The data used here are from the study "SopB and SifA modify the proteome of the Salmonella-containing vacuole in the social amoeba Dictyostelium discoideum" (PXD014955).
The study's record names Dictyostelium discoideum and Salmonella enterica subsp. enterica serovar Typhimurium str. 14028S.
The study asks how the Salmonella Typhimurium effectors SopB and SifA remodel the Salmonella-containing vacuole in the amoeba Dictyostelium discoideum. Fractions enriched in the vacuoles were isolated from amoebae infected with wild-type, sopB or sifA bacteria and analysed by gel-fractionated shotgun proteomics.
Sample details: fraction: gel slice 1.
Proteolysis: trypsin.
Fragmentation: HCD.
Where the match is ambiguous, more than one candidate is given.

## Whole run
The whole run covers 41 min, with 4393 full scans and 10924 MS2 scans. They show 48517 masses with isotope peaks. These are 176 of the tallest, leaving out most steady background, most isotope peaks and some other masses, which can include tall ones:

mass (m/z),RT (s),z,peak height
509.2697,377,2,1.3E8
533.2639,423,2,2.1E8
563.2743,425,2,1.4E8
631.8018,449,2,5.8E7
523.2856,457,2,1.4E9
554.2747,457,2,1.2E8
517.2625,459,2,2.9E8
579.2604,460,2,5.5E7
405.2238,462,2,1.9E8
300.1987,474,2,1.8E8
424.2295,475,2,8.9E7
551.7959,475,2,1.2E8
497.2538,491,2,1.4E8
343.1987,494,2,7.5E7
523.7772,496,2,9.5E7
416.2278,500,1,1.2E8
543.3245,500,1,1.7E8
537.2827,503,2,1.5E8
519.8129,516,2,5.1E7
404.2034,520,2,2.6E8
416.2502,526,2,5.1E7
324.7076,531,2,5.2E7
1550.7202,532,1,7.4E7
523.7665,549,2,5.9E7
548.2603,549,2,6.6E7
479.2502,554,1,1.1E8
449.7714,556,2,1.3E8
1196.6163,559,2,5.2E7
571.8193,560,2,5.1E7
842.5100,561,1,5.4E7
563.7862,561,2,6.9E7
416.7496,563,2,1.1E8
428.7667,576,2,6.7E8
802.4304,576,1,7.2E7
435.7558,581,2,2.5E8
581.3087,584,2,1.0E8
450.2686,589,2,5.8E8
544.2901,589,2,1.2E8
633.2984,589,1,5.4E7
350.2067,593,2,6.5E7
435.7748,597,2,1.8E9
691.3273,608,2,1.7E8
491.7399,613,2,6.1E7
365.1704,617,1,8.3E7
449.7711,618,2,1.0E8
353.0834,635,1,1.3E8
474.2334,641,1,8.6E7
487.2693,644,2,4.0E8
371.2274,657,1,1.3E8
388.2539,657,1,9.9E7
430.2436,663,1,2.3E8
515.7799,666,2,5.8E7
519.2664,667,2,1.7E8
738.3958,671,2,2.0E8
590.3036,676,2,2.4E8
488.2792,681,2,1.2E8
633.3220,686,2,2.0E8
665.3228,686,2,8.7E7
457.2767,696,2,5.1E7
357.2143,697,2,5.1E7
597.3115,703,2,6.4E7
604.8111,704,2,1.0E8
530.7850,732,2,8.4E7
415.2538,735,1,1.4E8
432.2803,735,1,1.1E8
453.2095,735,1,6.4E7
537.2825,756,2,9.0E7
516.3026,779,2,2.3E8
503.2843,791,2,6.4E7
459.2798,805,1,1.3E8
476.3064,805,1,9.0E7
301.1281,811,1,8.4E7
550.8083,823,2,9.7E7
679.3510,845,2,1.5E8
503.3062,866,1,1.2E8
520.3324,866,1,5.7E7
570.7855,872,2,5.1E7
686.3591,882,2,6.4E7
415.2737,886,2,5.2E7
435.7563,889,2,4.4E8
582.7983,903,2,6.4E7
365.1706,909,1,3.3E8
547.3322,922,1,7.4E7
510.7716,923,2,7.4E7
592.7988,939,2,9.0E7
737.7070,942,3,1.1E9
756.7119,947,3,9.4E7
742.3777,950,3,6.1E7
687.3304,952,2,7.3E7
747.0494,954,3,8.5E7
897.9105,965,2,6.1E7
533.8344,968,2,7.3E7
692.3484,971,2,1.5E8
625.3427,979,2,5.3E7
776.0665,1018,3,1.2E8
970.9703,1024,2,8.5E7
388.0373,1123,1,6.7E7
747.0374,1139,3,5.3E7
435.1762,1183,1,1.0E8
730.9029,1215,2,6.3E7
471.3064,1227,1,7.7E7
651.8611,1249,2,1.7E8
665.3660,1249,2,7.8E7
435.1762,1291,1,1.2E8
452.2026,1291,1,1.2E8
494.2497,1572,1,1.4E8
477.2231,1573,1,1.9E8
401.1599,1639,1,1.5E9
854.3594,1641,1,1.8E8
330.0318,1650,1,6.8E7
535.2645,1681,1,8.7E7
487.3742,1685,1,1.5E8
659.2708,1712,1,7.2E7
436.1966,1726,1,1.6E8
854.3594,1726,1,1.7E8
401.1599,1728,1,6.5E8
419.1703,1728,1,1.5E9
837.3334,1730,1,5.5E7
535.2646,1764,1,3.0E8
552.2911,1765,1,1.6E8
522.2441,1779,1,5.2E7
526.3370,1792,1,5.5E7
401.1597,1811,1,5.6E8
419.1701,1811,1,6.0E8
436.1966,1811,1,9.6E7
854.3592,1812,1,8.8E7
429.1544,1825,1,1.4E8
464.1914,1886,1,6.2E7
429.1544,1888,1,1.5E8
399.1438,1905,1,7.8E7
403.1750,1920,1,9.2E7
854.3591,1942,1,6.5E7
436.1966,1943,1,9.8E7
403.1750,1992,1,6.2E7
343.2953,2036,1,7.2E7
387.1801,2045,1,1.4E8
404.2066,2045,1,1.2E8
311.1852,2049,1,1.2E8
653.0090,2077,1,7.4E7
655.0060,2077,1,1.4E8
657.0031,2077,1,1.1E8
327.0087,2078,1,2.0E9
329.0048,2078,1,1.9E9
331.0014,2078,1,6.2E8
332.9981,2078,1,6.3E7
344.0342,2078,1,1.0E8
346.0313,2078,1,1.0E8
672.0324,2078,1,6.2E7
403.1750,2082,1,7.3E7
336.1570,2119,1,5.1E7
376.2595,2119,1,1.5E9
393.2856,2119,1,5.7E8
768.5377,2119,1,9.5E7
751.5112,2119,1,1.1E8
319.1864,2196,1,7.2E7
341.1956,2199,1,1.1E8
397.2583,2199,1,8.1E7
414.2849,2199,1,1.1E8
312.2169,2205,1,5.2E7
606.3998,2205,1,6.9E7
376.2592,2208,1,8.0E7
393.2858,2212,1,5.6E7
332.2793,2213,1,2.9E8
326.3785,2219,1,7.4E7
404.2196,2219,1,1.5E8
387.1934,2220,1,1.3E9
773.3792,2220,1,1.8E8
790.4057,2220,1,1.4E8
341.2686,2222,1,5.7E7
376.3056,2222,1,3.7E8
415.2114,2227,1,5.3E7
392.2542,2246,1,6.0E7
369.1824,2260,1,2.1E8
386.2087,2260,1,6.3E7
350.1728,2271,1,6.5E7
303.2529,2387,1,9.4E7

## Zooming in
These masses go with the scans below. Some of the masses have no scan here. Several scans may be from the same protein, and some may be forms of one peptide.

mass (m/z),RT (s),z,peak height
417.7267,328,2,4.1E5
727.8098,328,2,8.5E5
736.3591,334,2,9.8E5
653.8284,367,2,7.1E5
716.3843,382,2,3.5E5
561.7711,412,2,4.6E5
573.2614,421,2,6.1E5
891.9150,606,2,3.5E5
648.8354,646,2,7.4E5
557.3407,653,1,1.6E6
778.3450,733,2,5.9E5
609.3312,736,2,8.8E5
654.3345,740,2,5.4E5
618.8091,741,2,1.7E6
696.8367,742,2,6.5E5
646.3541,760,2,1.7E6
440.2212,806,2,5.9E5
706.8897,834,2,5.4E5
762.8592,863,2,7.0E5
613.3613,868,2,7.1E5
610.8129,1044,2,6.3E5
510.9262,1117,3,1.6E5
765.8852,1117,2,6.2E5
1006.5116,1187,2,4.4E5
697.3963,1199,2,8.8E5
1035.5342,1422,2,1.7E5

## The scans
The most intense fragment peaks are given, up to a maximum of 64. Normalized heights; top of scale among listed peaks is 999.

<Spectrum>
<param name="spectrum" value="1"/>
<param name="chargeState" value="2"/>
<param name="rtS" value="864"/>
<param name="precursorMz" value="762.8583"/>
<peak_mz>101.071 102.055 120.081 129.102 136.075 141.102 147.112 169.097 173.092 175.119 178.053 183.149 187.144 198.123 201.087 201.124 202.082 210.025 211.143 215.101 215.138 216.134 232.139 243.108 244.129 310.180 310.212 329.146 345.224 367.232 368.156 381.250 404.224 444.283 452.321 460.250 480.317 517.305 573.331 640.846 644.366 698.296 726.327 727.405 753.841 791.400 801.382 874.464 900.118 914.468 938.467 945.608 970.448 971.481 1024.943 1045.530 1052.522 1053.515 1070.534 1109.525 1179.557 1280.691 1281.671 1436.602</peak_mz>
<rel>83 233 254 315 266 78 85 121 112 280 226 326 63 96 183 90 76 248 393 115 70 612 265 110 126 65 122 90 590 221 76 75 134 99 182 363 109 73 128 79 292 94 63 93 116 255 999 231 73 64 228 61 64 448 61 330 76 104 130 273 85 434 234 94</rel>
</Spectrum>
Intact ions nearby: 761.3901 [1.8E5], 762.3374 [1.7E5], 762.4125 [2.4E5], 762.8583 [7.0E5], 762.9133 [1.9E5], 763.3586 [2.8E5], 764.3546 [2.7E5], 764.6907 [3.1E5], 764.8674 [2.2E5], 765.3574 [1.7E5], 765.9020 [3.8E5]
Assignments: y1 +R at 175.119; y2 +G at 232.139; y3 +L at 345.224; y4 +D at 460.250; y5 +L at 573.331; y6 +A at 644.366; y7 +M[Oxidation] at 791.400; y8 +F at 938.467; y9 +N at 1052.522; y10 +G at 1109.525; b2 +VD at 215.101; b3 +N at 329.146; y7-CH4SO at 727.405; y10-CH4SO at 1045.530; y11-NH3 at 1179.557; prec-H2O^2 at 753.841; imm. F at 120.081
Candidates:
- VDNSGNFM[Oxidation]ALDLGR	99%
Source protein: Nucleoporin 210 (nup210, Q54IS9)

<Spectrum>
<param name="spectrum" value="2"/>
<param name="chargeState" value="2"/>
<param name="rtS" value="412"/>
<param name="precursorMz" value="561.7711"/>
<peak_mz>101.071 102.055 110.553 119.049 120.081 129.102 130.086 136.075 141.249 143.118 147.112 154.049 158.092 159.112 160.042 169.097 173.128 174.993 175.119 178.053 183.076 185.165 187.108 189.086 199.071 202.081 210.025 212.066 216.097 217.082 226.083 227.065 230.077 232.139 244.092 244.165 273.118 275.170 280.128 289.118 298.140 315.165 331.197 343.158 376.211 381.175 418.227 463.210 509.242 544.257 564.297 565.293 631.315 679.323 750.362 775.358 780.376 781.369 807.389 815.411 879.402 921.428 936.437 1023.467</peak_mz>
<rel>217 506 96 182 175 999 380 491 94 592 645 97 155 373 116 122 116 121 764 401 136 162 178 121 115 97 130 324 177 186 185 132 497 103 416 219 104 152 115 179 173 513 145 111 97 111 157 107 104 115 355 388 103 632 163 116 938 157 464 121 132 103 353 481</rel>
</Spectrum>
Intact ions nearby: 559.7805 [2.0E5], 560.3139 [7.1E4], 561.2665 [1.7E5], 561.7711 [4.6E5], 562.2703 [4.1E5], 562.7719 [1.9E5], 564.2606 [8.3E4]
Assignments: y1 +K at 147.112; y2 +P at 244.165; y3 +S at 331.197; y4 +S at 418.227; y5 +F at 565.293; y7 +NQ at 807.389; y8 +E at 936.437; y9 +S at 1023.467; b2 +VS at 187.108; y1-H2O at 129.102; y1-NH3 at 130.086; b2-H2O at 169.097; b3-H2O at 298.140; a2 at 159.112; imm. Q at 101.071; imm. E at 102.055; imm. F at 120.081
Candidates:
- VSENQFSSPK	90%
Source protein: Intermembrane lipid transfer protein vps13B (vps13B, Q555C6)

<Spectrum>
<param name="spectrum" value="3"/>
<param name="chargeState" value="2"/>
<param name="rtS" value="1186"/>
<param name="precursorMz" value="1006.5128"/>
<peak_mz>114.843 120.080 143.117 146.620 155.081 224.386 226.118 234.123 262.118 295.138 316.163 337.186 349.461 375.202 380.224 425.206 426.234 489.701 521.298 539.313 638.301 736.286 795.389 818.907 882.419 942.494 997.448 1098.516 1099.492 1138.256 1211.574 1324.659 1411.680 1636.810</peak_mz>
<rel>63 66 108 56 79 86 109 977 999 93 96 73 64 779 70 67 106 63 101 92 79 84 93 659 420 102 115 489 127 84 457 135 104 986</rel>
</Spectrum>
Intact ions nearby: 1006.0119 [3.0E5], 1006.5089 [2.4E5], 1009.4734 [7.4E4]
Assignments: y3 +SYR at 425.206; y7 at 795.389; y8 +S at 882.419; y9 +D at 997.448; y10 +T at 1098.516; y11 +L at 1211.574; y12 +I at 1324.659; y13 +S at 1411.680; y16 +PGA at 1636.810; y16^2 at 818.907; b2 +NF at 262.118; b3 +I at 375.202; a2 at 234.123; internal-PG at 155.081; internal-PGA at 226.118; internal-PGASIL at 539.313; imm. F at 120.080
Candidates:
- NFIPGASILTDSGAELSYR with an M+1 precursor	99%
Source protein: ABC transporter A family member 6 (abcA6, Q8T6J1)

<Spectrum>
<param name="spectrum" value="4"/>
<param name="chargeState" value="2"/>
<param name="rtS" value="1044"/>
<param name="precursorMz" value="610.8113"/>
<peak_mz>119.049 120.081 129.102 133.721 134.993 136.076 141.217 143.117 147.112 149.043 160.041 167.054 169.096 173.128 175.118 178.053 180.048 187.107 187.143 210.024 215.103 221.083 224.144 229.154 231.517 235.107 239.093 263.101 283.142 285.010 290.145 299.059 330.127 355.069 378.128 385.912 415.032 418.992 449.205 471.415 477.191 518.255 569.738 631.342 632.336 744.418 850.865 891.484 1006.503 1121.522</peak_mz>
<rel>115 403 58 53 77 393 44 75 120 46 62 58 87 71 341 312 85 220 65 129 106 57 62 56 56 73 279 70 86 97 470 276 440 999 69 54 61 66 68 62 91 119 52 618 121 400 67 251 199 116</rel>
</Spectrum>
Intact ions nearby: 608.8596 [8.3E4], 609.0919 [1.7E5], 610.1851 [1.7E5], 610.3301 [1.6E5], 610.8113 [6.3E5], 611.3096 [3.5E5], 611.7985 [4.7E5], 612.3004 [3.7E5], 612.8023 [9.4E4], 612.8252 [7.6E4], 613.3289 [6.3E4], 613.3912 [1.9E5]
Assignments: y1 +R at 175.118; y2 +D at 290.145; y4 +LD at 518.255; y5 +L at 631.342; y6 +I at 744.418; y7 +F at 891.484; y8 +D at 1006.503; y9 +D at 1121.522; b2 +VD at 215.103; b3 +D at 330.127; b4 +F at 477.191; a2 at 187.107; internal-DF-CO at 235.107; internal-DF at 263.101; internal-DDF at 378.128; imm. F at 120.081
Candidates:
- VDDFILLDDR	99%
Source protein: Intermembrane lipid transfer protein vps13B (vps13B, Q555C6)

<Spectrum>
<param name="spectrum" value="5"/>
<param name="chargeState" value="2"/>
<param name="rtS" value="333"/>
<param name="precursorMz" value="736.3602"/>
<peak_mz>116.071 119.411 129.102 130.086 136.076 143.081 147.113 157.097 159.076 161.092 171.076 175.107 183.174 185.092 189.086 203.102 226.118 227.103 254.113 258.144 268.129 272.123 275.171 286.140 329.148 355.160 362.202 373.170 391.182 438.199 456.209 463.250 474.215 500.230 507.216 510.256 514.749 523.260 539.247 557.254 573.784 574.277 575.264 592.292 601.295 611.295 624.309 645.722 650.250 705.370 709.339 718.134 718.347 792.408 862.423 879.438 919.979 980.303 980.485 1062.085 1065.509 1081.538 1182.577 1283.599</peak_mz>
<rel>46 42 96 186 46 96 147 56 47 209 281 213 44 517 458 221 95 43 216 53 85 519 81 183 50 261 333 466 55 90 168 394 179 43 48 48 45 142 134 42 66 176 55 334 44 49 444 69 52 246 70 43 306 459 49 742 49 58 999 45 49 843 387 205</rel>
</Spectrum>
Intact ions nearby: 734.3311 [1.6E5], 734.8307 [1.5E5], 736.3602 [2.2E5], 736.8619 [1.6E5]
Assignments: y1 +K at 147.113; y2 +Q at 275.171; y3 +S at 362.202; y4 +T at 463.250; y5 +E at 592.292; y6 +I at 705.370; y7 +S at 792.408; y8 +S at 879.438; y9 +T at 980.485; y10 +T at 1081.538; y11 +T at 1182.577; b2 +ST at 189.086; b4 +TT at 391.182; y1-H2O at 129.102; y1-NH3 at 130.086; y2-NH3 at 258.144; y5-H2O at 574.277; b2-H2O at 171.076; b3-H2O at 272.123; b4-H2O at 373.170; b5-H2O at 474.215; b6-H2O at 575.264; a2 at 161.092; internal-TT-CO at 175.107; internal-TT-H2O at 185.092; internal-TT at 203.102
Candidates:
- STTTTTSSIETSQK	99%
Source protein: Uncharacterized protein (DDB_G0290371, Q54G71)

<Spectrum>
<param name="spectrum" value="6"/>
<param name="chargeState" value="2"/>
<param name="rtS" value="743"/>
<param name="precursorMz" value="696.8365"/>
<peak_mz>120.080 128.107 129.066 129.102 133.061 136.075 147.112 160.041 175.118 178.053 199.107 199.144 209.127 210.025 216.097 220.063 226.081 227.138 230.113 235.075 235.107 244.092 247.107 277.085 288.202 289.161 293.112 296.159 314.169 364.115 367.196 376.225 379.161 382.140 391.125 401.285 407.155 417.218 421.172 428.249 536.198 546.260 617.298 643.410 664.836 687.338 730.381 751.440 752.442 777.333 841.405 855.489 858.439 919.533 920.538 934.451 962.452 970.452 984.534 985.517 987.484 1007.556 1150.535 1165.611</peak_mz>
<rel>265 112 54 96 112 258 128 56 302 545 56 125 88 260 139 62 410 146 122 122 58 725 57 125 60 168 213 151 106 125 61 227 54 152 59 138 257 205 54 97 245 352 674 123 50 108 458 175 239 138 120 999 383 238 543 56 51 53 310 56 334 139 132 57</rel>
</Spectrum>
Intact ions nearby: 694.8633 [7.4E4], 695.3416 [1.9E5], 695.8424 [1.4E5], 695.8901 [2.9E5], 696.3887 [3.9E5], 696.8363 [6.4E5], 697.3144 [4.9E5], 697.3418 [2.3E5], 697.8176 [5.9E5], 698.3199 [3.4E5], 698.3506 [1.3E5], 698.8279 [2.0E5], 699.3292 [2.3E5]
Assignments: y1 +R at 175.118; y2 +L at 288.202; y3 +I at 401.285; y5 +EI at 643.410; y7 +PD at 855.489; y7^2 at 428.249; y8 +E at 984.534; b3-H2O at 244.092; b4-H2O at 391.125; prec-CH4SO^2 at 664.836; internal-SM[Oxidation]E at 364.115
Candidates:
- SSSM[Oxidation]EPDEIILR	95%
Source protein: Frizzled and smoothened-like protein K (fslK, Q54PA5)

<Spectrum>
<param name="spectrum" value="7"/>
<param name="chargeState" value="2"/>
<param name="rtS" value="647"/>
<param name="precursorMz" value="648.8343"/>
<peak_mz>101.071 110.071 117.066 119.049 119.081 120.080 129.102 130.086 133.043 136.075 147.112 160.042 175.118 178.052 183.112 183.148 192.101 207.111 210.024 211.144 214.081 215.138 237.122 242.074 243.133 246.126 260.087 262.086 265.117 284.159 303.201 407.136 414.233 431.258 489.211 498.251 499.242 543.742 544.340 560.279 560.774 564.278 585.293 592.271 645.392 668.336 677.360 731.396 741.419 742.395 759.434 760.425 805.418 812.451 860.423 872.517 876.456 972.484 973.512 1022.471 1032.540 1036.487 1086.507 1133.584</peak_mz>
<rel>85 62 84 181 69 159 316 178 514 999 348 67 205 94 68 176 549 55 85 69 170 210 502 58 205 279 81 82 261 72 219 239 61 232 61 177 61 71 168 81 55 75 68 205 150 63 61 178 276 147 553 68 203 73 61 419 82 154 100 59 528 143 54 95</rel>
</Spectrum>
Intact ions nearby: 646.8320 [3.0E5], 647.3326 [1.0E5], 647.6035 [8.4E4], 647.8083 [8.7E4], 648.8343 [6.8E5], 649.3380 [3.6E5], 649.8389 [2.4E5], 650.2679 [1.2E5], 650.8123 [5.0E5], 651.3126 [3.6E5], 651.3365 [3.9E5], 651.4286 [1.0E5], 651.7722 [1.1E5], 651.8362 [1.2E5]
Assignments: y1 +K at 147.112; y3 +GV at 303.201; y4 +Q at 431.258; y5 +I at 544.340; y6 +T at 645.392; y7 +N at 759.434; y8 +L at 872.517; y9 +C[Carbamidomethyl] at 1032.540; y10 +T at 1133.584; b2 +YT at 265.117; y1-H2O at 129.102; y1-NH3 at 130.086; y4-NH3 at 414.233; y7-H2O at 741.419; b3-H2O at 407.136; a2 at 237.122; internal-TI at 215.138; internal-TC[Carbamidomethyl] at 262.086; internal-TC[Carbamidomethyl]LN at 489.211; imm. Q at 101.071; imm. C(cam) at 133.043; imm. Y at 136.075
Candidates:
- YTC[Carbamidomethyl]LNTIQGVK	99%
Source protein: ABC transporter A family member 6 (abcA6, Q8T6J1)

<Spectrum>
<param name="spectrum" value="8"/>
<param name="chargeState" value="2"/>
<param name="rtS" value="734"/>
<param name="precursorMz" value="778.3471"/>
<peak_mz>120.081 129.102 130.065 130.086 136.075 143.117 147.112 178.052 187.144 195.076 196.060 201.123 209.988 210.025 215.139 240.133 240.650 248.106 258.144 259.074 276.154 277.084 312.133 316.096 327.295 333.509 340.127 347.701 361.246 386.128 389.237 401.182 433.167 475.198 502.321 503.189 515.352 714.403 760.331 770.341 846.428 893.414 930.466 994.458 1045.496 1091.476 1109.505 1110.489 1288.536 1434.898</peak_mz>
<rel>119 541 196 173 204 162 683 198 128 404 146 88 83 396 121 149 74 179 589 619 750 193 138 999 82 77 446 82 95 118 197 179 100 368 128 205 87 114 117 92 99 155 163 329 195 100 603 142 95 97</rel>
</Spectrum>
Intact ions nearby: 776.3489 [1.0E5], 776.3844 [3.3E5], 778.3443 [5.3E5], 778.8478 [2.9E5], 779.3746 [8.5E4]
Assignments: y1 +K at 147.112; y2 +E at 276.154; y3 +I at 389.237; y4 +L at 502.321; y7 +DM[Oxidation]E at 893.414; y9 +DT at 1109.505; b2 +EM[Oxidation] at 277.084; y1-H2O at 129.102; y1-NH3 at 130.086; y2-H2O at 258.144; y6-CH4SO at 714.403; y9-CH4SO at 1045.496; y9-H2O at 1091.476; b2-H2O at 259.074; b3-H2O at 316.096
Candidates:
- EM[Oxidation]GLDTDM[Oxidation]ELIEK	99%
Source protein: S5 DRBM domain-containing protein (DDB_G0293090, Q54CA5)

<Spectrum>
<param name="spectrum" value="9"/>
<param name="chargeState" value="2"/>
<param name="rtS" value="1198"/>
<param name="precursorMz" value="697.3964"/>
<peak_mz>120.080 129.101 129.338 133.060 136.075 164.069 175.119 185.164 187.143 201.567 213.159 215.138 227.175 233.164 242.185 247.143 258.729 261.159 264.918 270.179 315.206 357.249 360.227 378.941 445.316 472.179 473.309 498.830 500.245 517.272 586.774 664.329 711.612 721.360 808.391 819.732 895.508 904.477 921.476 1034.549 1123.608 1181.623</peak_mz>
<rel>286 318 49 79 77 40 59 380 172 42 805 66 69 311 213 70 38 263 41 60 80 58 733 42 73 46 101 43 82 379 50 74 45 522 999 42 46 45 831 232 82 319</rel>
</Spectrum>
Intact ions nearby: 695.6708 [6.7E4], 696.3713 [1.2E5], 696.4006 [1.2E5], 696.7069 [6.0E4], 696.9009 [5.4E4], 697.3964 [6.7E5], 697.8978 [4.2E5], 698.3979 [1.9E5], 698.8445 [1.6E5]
Assignments: y1 +R at 175.119; y5 at 517.272; y6 +F at 664.329; y7 +G at 721.360; y8 +S at 808.391; y9 +L at 921.476; y10 +I at 1034.549; y11 +F at 1181.623; b2 +IV at 213.159; b3 +F at 360.227; b4 +I at 473.309; y5-NH3 at 500.245; a2 at 185.164; a4 at 445.316; internal-IL at 227.175; internal-FI-CO at 233.164; internal-VF at 247.143; internal-FI at 261.159; imm. F at 120.080
Candidates:
- IVFILSGFPGSTR	99%
Source protein: ABC transporter A family member 6 (abcA6, Q8T6J1)

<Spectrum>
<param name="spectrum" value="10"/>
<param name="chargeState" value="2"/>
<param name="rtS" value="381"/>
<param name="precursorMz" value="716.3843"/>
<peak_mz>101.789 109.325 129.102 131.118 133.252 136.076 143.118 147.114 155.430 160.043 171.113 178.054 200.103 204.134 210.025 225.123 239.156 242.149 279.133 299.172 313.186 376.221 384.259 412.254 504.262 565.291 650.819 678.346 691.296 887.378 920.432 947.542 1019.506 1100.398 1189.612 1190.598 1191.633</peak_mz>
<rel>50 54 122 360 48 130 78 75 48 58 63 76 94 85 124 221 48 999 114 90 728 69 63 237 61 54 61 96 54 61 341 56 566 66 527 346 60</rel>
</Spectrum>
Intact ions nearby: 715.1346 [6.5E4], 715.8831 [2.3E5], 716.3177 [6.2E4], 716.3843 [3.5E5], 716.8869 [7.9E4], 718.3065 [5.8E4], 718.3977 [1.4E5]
Assignments: y1 +K at 147.114; y3 +TQ at 376.221; y6 +NST at 678.346; y8 +NQ at 920.432; y9 +V at 1019.506; y11 +AV at 1189.612; b2 +IQ at 242.149; b3 +A at 313.186; b4 +V at 412.254; y1-H2O at 129.102; y12-NH3^2 at 650.819; b2-NH3 at 225.123; a4 at 384.259; internal-AV-CO at 143.118; internal-AV at 171.113; internal-QA at 200.103; internal-QAV at 299.172
Candidates:
- IQAVVNQNSTTQK with an M+1 precursor	99%
Source protein: ABC transporter A family member 6 (abcA6, Q8T6J1)

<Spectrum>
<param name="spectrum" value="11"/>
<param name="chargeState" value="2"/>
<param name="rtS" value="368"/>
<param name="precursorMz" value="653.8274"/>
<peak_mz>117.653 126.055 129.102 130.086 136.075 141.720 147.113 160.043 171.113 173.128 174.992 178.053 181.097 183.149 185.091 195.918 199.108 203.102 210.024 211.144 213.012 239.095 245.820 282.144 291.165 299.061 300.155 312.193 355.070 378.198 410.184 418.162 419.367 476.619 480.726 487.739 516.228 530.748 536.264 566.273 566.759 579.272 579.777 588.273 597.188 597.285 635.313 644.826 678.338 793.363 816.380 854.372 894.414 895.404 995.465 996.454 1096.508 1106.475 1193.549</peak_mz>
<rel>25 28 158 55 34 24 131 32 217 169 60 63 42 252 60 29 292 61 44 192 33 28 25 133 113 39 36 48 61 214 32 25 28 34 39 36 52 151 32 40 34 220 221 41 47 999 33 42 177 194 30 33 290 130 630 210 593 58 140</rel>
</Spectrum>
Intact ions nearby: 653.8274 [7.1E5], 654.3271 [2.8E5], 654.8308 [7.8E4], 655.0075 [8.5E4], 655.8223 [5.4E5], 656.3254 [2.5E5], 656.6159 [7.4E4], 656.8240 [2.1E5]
Assignments: y1 +K at 147.113; y3 +GS at 291.165; y4 +S at 378.198; y7 +SNV at 678.338; y8 +D at 793.363; y9 +T at 894.414; y10 +T at 995.465; y11 +T at 1096.508; y12 +P at 1193.549; y12^2 at 597.285; b2 +IP at 211.144; b3 +T at 312.193; y1-H2O at 129.102; y1-NH3 at 130.086; y12-H2O^2 at 588.273; a2 at 183.149; prec-H2O^2 at 644.826; internal-PT-CO at 171.113; internal-PT-H2O at 181.097; internal-TT-H2O at 185.091; internal-PT at 199.108; internal-TT at 203.102; internal-PTT-H2O at 282.144; internal-PTT at 300.155; internal-PTTTD at 516.228
Candidates:
- IPTTTDSNVSGSK	99%
Source protein: Probable DNA topoisomerase 2 (top2, Q55BP5)

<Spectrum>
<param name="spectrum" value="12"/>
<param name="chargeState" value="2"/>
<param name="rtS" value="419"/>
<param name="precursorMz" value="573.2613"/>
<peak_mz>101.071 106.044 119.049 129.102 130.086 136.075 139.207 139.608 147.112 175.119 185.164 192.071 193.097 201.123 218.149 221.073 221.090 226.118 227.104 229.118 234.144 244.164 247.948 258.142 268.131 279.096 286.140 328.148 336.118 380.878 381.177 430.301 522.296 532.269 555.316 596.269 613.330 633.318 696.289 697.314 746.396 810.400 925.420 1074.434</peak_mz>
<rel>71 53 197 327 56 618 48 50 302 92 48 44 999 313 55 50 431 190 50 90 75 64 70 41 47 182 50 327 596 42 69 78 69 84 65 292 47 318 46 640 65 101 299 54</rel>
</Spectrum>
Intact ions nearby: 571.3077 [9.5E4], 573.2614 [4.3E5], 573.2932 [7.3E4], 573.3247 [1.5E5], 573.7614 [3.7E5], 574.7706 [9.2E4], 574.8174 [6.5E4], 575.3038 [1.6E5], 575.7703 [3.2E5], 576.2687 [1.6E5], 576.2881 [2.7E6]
Assignments: y1 +K at 147.112; y2 +S at 234.144; y3 +M[Oxidation] at 381.177; y5 +SQ at 596.269; y6 +T at 697.314; y7 +I at 810.400; y8 +D at 925.420; b2 +GY at 221.090; b3 +D at 336.118; y1-H2O at 129.102; y1-NH3 at 130.086; y5-CH4SO at 532.269; y6-CH4SO at 633.318; y7-CH4SO at 746.396; a2 at 193.097; internal-DI-CO at 201.123; internal-DI at 229.118; internal-YD at 279.096; imm. Q at 101.071; imm. Y at 136.075
Candidates:
- GYDITSQM[Oxidation]SK	99%
Source protein: ABC transporter A family member 6 (abcA6, Q8T6J1)

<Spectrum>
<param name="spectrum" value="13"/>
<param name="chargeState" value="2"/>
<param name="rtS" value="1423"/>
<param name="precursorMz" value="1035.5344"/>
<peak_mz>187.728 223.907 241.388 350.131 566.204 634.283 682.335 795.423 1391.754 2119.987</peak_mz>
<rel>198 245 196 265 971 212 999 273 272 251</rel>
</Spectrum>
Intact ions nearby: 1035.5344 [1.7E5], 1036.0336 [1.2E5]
Assignments: y6 at 682.335; y7 +L at 795.423; y13 at 1391.754; b5 at 566.204
Candidates:
- DTDYAISPVSLLLPYSTSK	60%
Source protein: Nucleoporin 210 (nup210, Q54IS9), if the peptide is right

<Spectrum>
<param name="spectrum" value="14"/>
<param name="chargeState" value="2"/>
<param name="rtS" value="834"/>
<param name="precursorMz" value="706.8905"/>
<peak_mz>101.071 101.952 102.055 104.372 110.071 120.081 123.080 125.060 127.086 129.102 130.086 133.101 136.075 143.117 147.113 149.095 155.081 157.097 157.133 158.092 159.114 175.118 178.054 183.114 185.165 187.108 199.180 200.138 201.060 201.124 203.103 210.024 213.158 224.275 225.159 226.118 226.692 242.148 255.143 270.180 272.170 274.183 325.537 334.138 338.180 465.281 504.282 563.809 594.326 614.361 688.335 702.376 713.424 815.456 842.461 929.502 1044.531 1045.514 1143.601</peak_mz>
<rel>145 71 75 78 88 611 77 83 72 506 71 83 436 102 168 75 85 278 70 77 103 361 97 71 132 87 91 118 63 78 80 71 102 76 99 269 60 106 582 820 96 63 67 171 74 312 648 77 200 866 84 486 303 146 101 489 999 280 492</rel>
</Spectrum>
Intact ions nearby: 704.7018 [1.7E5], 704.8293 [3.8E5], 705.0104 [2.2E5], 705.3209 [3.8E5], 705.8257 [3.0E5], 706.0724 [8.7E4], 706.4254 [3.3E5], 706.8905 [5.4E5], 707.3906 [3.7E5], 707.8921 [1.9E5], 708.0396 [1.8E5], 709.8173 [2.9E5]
Assignments: y1 +R at 175.118; y5 at 614.361; y6 +V at 713.424; y7 +E at 842.461; y8 +S at 929.502; y9 +D at 1044.531; y10 +V at 1143.601; b2 +GV at 157.097; b3 +I at 270.180; y1-NH3 at 158.092; a2 at 129.102; internal-VI-CO at 185.165; internal-VI at 213.158; internal-PQ at 226.118; internal-QI at 242.148; imm. Q at 101.071; imm. E at 102.055
Candidates:
- GVIVDSEVPQITR	99%
Source protein: Ras GTPase-activating-like protein rgaA (rgaA, Q54K32)

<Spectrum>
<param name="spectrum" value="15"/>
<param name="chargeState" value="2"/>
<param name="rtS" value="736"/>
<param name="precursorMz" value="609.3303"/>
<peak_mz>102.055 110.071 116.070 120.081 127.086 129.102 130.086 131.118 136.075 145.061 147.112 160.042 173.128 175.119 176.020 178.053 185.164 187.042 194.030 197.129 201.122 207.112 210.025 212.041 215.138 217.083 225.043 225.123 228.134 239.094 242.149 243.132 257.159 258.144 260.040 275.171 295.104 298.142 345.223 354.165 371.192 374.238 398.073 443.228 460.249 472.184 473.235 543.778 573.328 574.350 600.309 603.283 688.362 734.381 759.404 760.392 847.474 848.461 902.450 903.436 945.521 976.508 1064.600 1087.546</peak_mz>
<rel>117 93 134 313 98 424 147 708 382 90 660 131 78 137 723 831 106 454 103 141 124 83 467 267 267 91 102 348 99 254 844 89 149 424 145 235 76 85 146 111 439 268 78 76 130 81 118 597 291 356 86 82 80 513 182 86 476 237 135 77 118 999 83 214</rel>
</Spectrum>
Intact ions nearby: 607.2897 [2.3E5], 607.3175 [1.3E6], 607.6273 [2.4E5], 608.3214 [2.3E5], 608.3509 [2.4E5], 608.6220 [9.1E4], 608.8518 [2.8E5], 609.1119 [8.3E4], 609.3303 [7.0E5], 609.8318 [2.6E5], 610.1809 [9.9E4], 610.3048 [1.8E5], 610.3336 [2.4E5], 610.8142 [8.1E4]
Assignments: y1 +K at 147.112; y2 +Q at 275.171; y3 +V at 374.238; y5 +SL at 574.350; y6 +C[Carbamidomethyl] at 734.381; y7 +L at 847.474; y8 +E at 976.508; b2 +IQ at 242.149; b3 +E at 371.192; y1-H2O at 129.102; y1-NH3 at 130.086; y2-H2O at 257.159; y2-NH3 at 258.144; y9-NH3 at 1087.546; y9-H2O^2 at 543.778; b2-NH3 at 225.123; b3-NH3 at 354.165; internal-SL-CO at 173.128; internal-SL at 201.122; internal-EL-CO at 215.138; internal-VQ at 228.134; internal-EL at 243.132; imm. E at 102.055
Candidates:
- IQELC[Carbamidomethyl]SLVQK	99%
Source protein: Small ribosomal subunit protein uS3 (rps3, P90526)

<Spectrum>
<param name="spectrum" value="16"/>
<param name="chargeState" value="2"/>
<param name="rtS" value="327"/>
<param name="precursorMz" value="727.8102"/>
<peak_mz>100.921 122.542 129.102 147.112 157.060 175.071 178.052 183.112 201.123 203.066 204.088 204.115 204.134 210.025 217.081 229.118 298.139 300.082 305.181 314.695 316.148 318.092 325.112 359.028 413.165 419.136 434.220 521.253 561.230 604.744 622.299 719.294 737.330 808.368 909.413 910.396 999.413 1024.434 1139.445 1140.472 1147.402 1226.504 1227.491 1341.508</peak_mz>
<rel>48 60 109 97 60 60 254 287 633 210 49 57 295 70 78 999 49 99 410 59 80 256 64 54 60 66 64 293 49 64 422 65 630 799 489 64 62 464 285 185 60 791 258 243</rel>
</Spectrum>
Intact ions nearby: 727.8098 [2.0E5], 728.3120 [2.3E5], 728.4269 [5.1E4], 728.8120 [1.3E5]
Assignments: y1 +K at 147.112; y2 +G at 204.134; y3 +T at 305.181; y4 +E at 434.220; y5 +S at 521.253; y6 +T at 622.299; y7 +D at 737.330; y8 +A at 808.368; y9 +T at 909.413; y10 +D at 1024.434; y12 +SD at 1226.504; y13 +D at 1341.508; b2 +LD at 229.118; b3 +S at 316.148; y1-H2O at 129.102; y11-H2O^2 at 561.230; y12-H2O^2 at 604.744; b3-H2O at 298.139; b4-H2O at 413.165; a2 at 201.123; prec-NH3^2 at 719.294; internal-DS-CO at 175.071; internal-DS at 203.066; internal-DT at 217.081; internal-DSD-H2O at 300.082; internal-DSD at 318.092; internal-SDDT at 419.136
Candidates:
- LDSDDTADTSETGK	99%
Source protein: ABC transporter A family member 6 (abcA6, Q8T6J1)

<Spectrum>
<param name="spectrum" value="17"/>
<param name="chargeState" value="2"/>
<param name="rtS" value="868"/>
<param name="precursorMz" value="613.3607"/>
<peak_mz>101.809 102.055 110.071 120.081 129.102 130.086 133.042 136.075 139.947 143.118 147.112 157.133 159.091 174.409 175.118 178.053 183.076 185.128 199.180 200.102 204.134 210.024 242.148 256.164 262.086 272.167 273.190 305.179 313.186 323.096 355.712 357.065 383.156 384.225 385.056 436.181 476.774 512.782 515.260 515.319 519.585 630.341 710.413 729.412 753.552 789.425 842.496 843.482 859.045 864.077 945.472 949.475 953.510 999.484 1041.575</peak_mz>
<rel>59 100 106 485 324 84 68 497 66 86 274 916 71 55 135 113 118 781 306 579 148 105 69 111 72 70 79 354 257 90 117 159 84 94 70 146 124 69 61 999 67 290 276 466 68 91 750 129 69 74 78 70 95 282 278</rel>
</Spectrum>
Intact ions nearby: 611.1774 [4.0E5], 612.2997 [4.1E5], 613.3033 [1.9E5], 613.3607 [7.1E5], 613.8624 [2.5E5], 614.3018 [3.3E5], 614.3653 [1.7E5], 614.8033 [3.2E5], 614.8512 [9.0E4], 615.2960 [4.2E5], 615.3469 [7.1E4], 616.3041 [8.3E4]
Assignments: y1 +K at 147.112; y2 +G at 204.134; y3 +T at 305.179; y5 +PI at 515.319; y6 +D at 630.341; y7 +V at 729.412; y8 +I at 842.496; y10 +AQ at 1041.575; b2 +AI at 185.128; b3 +A at 256.164; b4 +Q at 384.225; y1-H2O at 129.102; y1-NH3 at 130.086; y9-H2O^2 at 476.774; y10-NH3^2 at 512.782; a2 at 157.133; internal-AQ at 200.102; internal-QI at 242.148; internal-IAQ at 313.186
Candidates:
- AIAQIVDPITGK	99%
Source protein: Nucleoporin 210 (nup210, Q54IS9)

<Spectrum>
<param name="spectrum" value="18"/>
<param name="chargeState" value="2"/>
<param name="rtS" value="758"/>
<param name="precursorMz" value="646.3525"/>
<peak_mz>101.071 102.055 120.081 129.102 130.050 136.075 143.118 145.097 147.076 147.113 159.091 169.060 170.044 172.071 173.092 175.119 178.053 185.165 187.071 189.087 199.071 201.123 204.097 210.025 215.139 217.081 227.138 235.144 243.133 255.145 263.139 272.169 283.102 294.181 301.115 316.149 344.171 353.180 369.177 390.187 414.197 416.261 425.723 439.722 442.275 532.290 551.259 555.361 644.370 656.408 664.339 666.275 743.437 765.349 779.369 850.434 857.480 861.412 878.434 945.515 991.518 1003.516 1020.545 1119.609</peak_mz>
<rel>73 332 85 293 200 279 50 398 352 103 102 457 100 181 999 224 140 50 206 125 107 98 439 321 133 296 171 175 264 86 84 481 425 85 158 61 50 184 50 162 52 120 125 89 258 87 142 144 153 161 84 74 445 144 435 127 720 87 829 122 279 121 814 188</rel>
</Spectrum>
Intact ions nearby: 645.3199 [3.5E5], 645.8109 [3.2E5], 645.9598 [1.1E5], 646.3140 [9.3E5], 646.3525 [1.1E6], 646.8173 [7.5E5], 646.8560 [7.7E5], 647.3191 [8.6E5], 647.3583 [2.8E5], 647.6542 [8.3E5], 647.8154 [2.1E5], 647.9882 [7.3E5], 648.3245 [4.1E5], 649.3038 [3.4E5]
Assignments: y1 +R at 175.119; y2 +P at 272.169; y4 +GI at 442.275; y5 +L at 555.361; y6 +T at 656.408; y7 +S at 743.437; y8 +N at 857.480; y10 +VY at 1119.609; b2 +TA at 173.092; b8 at 850.434; b10 +GI at 1020.545; y2-NH3 at 255.145; b10-NH3 at 1003.516; a2 at 145.097; imm. Y at 136.075
Candidates:
- TAVYNSTLGIPR	99%
Source protein: ABC transporter A family member 6 (abcA6, Q8T6J1)

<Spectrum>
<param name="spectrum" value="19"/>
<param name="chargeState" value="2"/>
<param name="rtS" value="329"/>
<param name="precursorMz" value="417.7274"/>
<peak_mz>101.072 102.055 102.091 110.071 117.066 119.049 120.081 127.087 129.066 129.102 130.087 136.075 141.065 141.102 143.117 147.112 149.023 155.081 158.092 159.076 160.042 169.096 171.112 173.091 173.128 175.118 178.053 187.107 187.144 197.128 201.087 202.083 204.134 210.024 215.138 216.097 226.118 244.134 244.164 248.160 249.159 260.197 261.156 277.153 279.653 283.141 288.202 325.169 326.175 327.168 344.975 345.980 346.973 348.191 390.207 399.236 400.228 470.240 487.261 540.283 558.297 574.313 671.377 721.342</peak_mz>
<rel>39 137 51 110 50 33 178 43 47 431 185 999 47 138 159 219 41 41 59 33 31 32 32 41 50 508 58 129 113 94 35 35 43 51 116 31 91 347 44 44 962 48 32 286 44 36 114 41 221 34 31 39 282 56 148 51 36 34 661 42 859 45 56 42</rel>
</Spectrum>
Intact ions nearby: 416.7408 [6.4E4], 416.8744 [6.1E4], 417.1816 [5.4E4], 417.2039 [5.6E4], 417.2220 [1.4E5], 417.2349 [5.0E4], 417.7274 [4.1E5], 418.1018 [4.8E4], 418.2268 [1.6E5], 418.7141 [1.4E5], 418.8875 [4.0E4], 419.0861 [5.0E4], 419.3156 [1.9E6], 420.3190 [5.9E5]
Assignments: y1 +R at 175.118; y4 +GAS at 390.207; y5 +P at 487.261; y5^2 at 244.134; y6 +A at 558.297; y6^2 at 279.653; y7 +I at 671.377; b2 +YI at 277.153; b3 +A at 348.191; y1-NH3 at 158.092; y6-H2O at 540.283; a2 at 249.159; internal-GA-CO at 101.072; internal-PG-CO at 127.087; internal-GA at 129.066; internal-AS-H2O at 141.065; internal-AP-CO at 141.102; internal-PG at 155.081; internal-AS at 159.076; internal-AP at 169.096; internal-GAS at 216.097; internal-APG at 226.118; imm. Y at 136.075
Candidates:
- YIAPGASR	95%
Source protein: S5 DRBM domain-containing protein (DDB_G0293090, Q54CA5)

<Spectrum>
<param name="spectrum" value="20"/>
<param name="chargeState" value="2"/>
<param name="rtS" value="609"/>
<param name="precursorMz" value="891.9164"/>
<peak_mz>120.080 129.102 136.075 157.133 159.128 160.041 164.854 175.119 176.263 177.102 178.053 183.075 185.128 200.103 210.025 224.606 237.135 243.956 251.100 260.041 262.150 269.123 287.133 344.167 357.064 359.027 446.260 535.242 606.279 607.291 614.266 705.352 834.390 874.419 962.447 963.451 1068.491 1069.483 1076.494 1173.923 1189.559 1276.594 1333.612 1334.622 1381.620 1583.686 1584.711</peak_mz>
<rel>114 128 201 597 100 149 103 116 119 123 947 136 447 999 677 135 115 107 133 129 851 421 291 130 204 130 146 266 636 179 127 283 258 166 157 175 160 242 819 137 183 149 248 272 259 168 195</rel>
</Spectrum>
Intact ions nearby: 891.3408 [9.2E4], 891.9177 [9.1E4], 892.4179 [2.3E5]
Assignments: y1 +R at 175.119; y2 +S at 262.150; y5 +TGD at 535.242; y6 +A at 606.279; y7 +V at 705.352; y8 +E at 834.390; y9 +Q at 962.447; y10 +N at 1076.494; y11 +I at 1189.559; y12 +S at 1276.594; y13 +G at 1333.612; b2 +AQ at 200.103; b3 +S at 287.133; b2-NH3 at 183.075; b3-H2O at 269.123; internal-SY at 251.100; imm. Y at 136.075; y9 iso1 at 963.451; y13 iso1 at 1334.622
Candidates:
- AQSYGSINQEVATGDSR	99%
Source protein: Major facilitator superfamily (MFS) profile domain-containing protein (DDB_G0279943, Q54W37)

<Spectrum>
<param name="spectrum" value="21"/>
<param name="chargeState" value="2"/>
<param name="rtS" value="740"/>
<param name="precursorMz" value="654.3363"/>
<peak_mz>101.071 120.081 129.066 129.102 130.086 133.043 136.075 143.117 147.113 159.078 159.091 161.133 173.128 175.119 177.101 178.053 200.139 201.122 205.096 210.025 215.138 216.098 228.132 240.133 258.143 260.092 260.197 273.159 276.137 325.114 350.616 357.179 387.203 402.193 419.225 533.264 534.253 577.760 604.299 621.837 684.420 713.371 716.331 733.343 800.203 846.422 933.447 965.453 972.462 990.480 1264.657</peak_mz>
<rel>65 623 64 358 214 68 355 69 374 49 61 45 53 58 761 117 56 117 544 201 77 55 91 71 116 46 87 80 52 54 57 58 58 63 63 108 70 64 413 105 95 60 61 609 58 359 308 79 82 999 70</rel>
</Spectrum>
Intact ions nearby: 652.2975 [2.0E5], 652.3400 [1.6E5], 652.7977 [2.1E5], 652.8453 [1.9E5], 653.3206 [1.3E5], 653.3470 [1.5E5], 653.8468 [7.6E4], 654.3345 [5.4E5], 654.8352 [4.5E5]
Assignments: y1 +K at 147.113; y4 +QGS at 419.225; y5 +N at 533.264; y6 +A at 604.299; y7 +E at 733.343; y8 +I at 846.422; y9 +S at 933.447; y10 +G at 990.480; b2 +GF at 205.096; y1-H2O at 129.102; y1-NH3 at 130.086; y3-H2O at 273.159; y4-NH3 at 402.193; y7-NH3 at 716.331; y10-H2O at 972.462; a2 at 177.101; internal-SI-CO at 173.128; internal-SI at 201.122; internal-LGS-H2O at 240.133; internal-LGS at 258.143; imm. Q at 101.071; imm. F at 120.081
Candidates:
- GFLGSIEANQGSK	90%
Source protein: Probable DNA topoisomerase 2 (top2, Q55BP5)

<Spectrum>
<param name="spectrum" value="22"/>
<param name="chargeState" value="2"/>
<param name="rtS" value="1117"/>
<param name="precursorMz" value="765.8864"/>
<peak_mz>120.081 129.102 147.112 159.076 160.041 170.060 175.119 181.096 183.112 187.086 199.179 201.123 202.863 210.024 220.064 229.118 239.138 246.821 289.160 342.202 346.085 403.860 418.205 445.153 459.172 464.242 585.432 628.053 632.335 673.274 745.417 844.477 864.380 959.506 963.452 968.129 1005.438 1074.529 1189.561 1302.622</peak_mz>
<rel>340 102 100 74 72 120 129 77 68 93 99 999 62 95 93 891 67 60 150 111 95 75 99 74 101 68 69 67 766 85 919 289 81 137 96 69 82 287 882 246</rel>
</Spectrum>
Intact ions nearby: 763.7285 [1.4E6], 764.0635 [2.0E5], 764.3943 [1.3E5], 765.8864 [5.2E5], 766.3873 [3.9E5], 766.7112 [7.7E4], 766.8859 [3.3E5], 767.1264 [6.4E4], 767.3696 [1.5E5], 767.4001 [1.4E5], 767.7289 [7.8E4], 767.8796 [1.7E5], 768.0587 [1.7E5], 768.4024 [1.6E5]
Assignments: y1 +R at 175.119; y2 +N at 289.160; y3 +E at 418.205; y5 +TL at 632.335; y6 +I at 745.417; y7 +V at 844.477; y8 +D at 959.506; y9 +D at 1074.529; y10 +D at 1189.561; y11 +I at 1302.622; b2 +DL at 229.118; b3 +I at 342.202; a2 at 201.123; internal-DDD at 346.085; internal-DDDV at 445.153; internal-IDDD at 459.172
Candidates:
- DLIDDDVITLENR	99%
Source protein: S5 DRBM domain-containing protein (DDB_G0293090, Q54CA5)

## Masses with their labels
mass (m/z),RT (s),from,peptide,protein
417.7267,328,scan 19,YIAPGASR,S5 DRBM domain-containing protein (Q54CA5)
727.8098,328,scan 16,LDSDDTADTSETGK,abcA6
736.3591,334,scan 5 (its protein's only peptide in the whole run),STTTTTSSIETSQK,Uncharacterized protein (Q54G71) (rests on one peptide)
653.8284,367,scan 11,IPTTTDSNVSGSK,top2
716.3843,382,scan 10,IQAVVNQNSTTQK with an M+1 precursor,abcA6
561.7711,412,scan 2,VSENQFSSPK,vps13B
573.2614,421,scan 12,GYDITSQM[Oxidation]SK,abcA6
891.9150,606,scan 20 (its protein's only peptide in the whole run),AQSYGSINQEVATGDSR,Major facilitator superfamily (MFS) profile domain-containing protein (Q54W37) (rests on one peptide)
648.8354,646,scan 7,YTC[Carbamidomethyl]LNTIQGVK,abcA6
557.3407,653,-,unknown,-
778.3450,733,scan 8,EM[Oxidation]GLDTDM[Oxidation]ELIEK,S5 DRBM domain-containing protein (Q54CA5)
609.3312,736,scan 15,IQELC[Carbamidomethyl]SLVQK,rps3
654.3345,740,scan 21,GFLGSIEANQGSK,top2
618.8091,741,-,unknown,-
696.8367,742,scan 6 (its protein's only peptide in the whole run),SSSM[Oxidation]EPDEIILR,fslK (rests on one peptide)
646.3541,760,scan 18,TAVYNSTLGIPR,abcA6
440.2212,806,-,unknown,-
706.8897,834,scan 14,GVIVDSEVPQITR,rgaA
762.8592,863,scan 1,VDNSGNFM[Oxidation]ALDLGR,nup210
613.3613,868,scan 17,AIAQIVDPITGK,nup210
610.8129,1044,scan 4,VDDFILLDDR,vps13B
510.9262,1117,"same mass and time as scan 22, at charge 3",DLIDDDVITLENR,S5 DRBM domain-containing protein (Q54CA5)
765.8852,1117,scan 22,DLIDDDVITLENR,S5 DRBM domain-containing protein (Q54CA5)
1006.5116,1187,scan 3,NFIPGASILTDSGAELSYR with an M+1 precursor,abcA6
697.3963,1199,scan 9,IVFILSGFPGSTR,abcA6
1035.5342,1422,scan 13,DTDYAISPVSLLLPYSTSK (uncertain),"nup210, if the peptide is right"

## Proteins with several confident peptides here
- Scans 1 and 17: 2 peptides of Nucleoporin 210 (nup210, Q54IS9). These scans cover residues 320-333 and 1216-1227 of its 1916 residues. Scan 13 may belong here too.
- Scans 2 and 4: 2 peptides of Intermembrane lipid transfer protein vps13B (vps13B, Q555C6). These scans cover residues 1727-1736 and 3652-3661 of its 6061 residues.
- Scans 3, 7, 9, 10, 12, 16 and 18: 7 peptides of ABC transporter A family member 6 (abcA6, Q8T6J1). These scans cover residues 163-176, 555-564, 745-763, 1182-1194, 1215-1227, 1328-1339 and 1522-1532 of its 1631 residues.
- Scans 8, 19 and 22: 3 peptides of S5 DRBM domain-containing protein (DDB_G0293090, Q54CA5). These scans cover residues 532-539, 778-790 and 1347-1359 of its 2007 residues.
- Scans 11 and 21: 2 peptides of Probable DNA topoisomerase 2 (top2, Q55BP5). These scans cover residues 950-962 and 1335-1347 of its 1521 residues.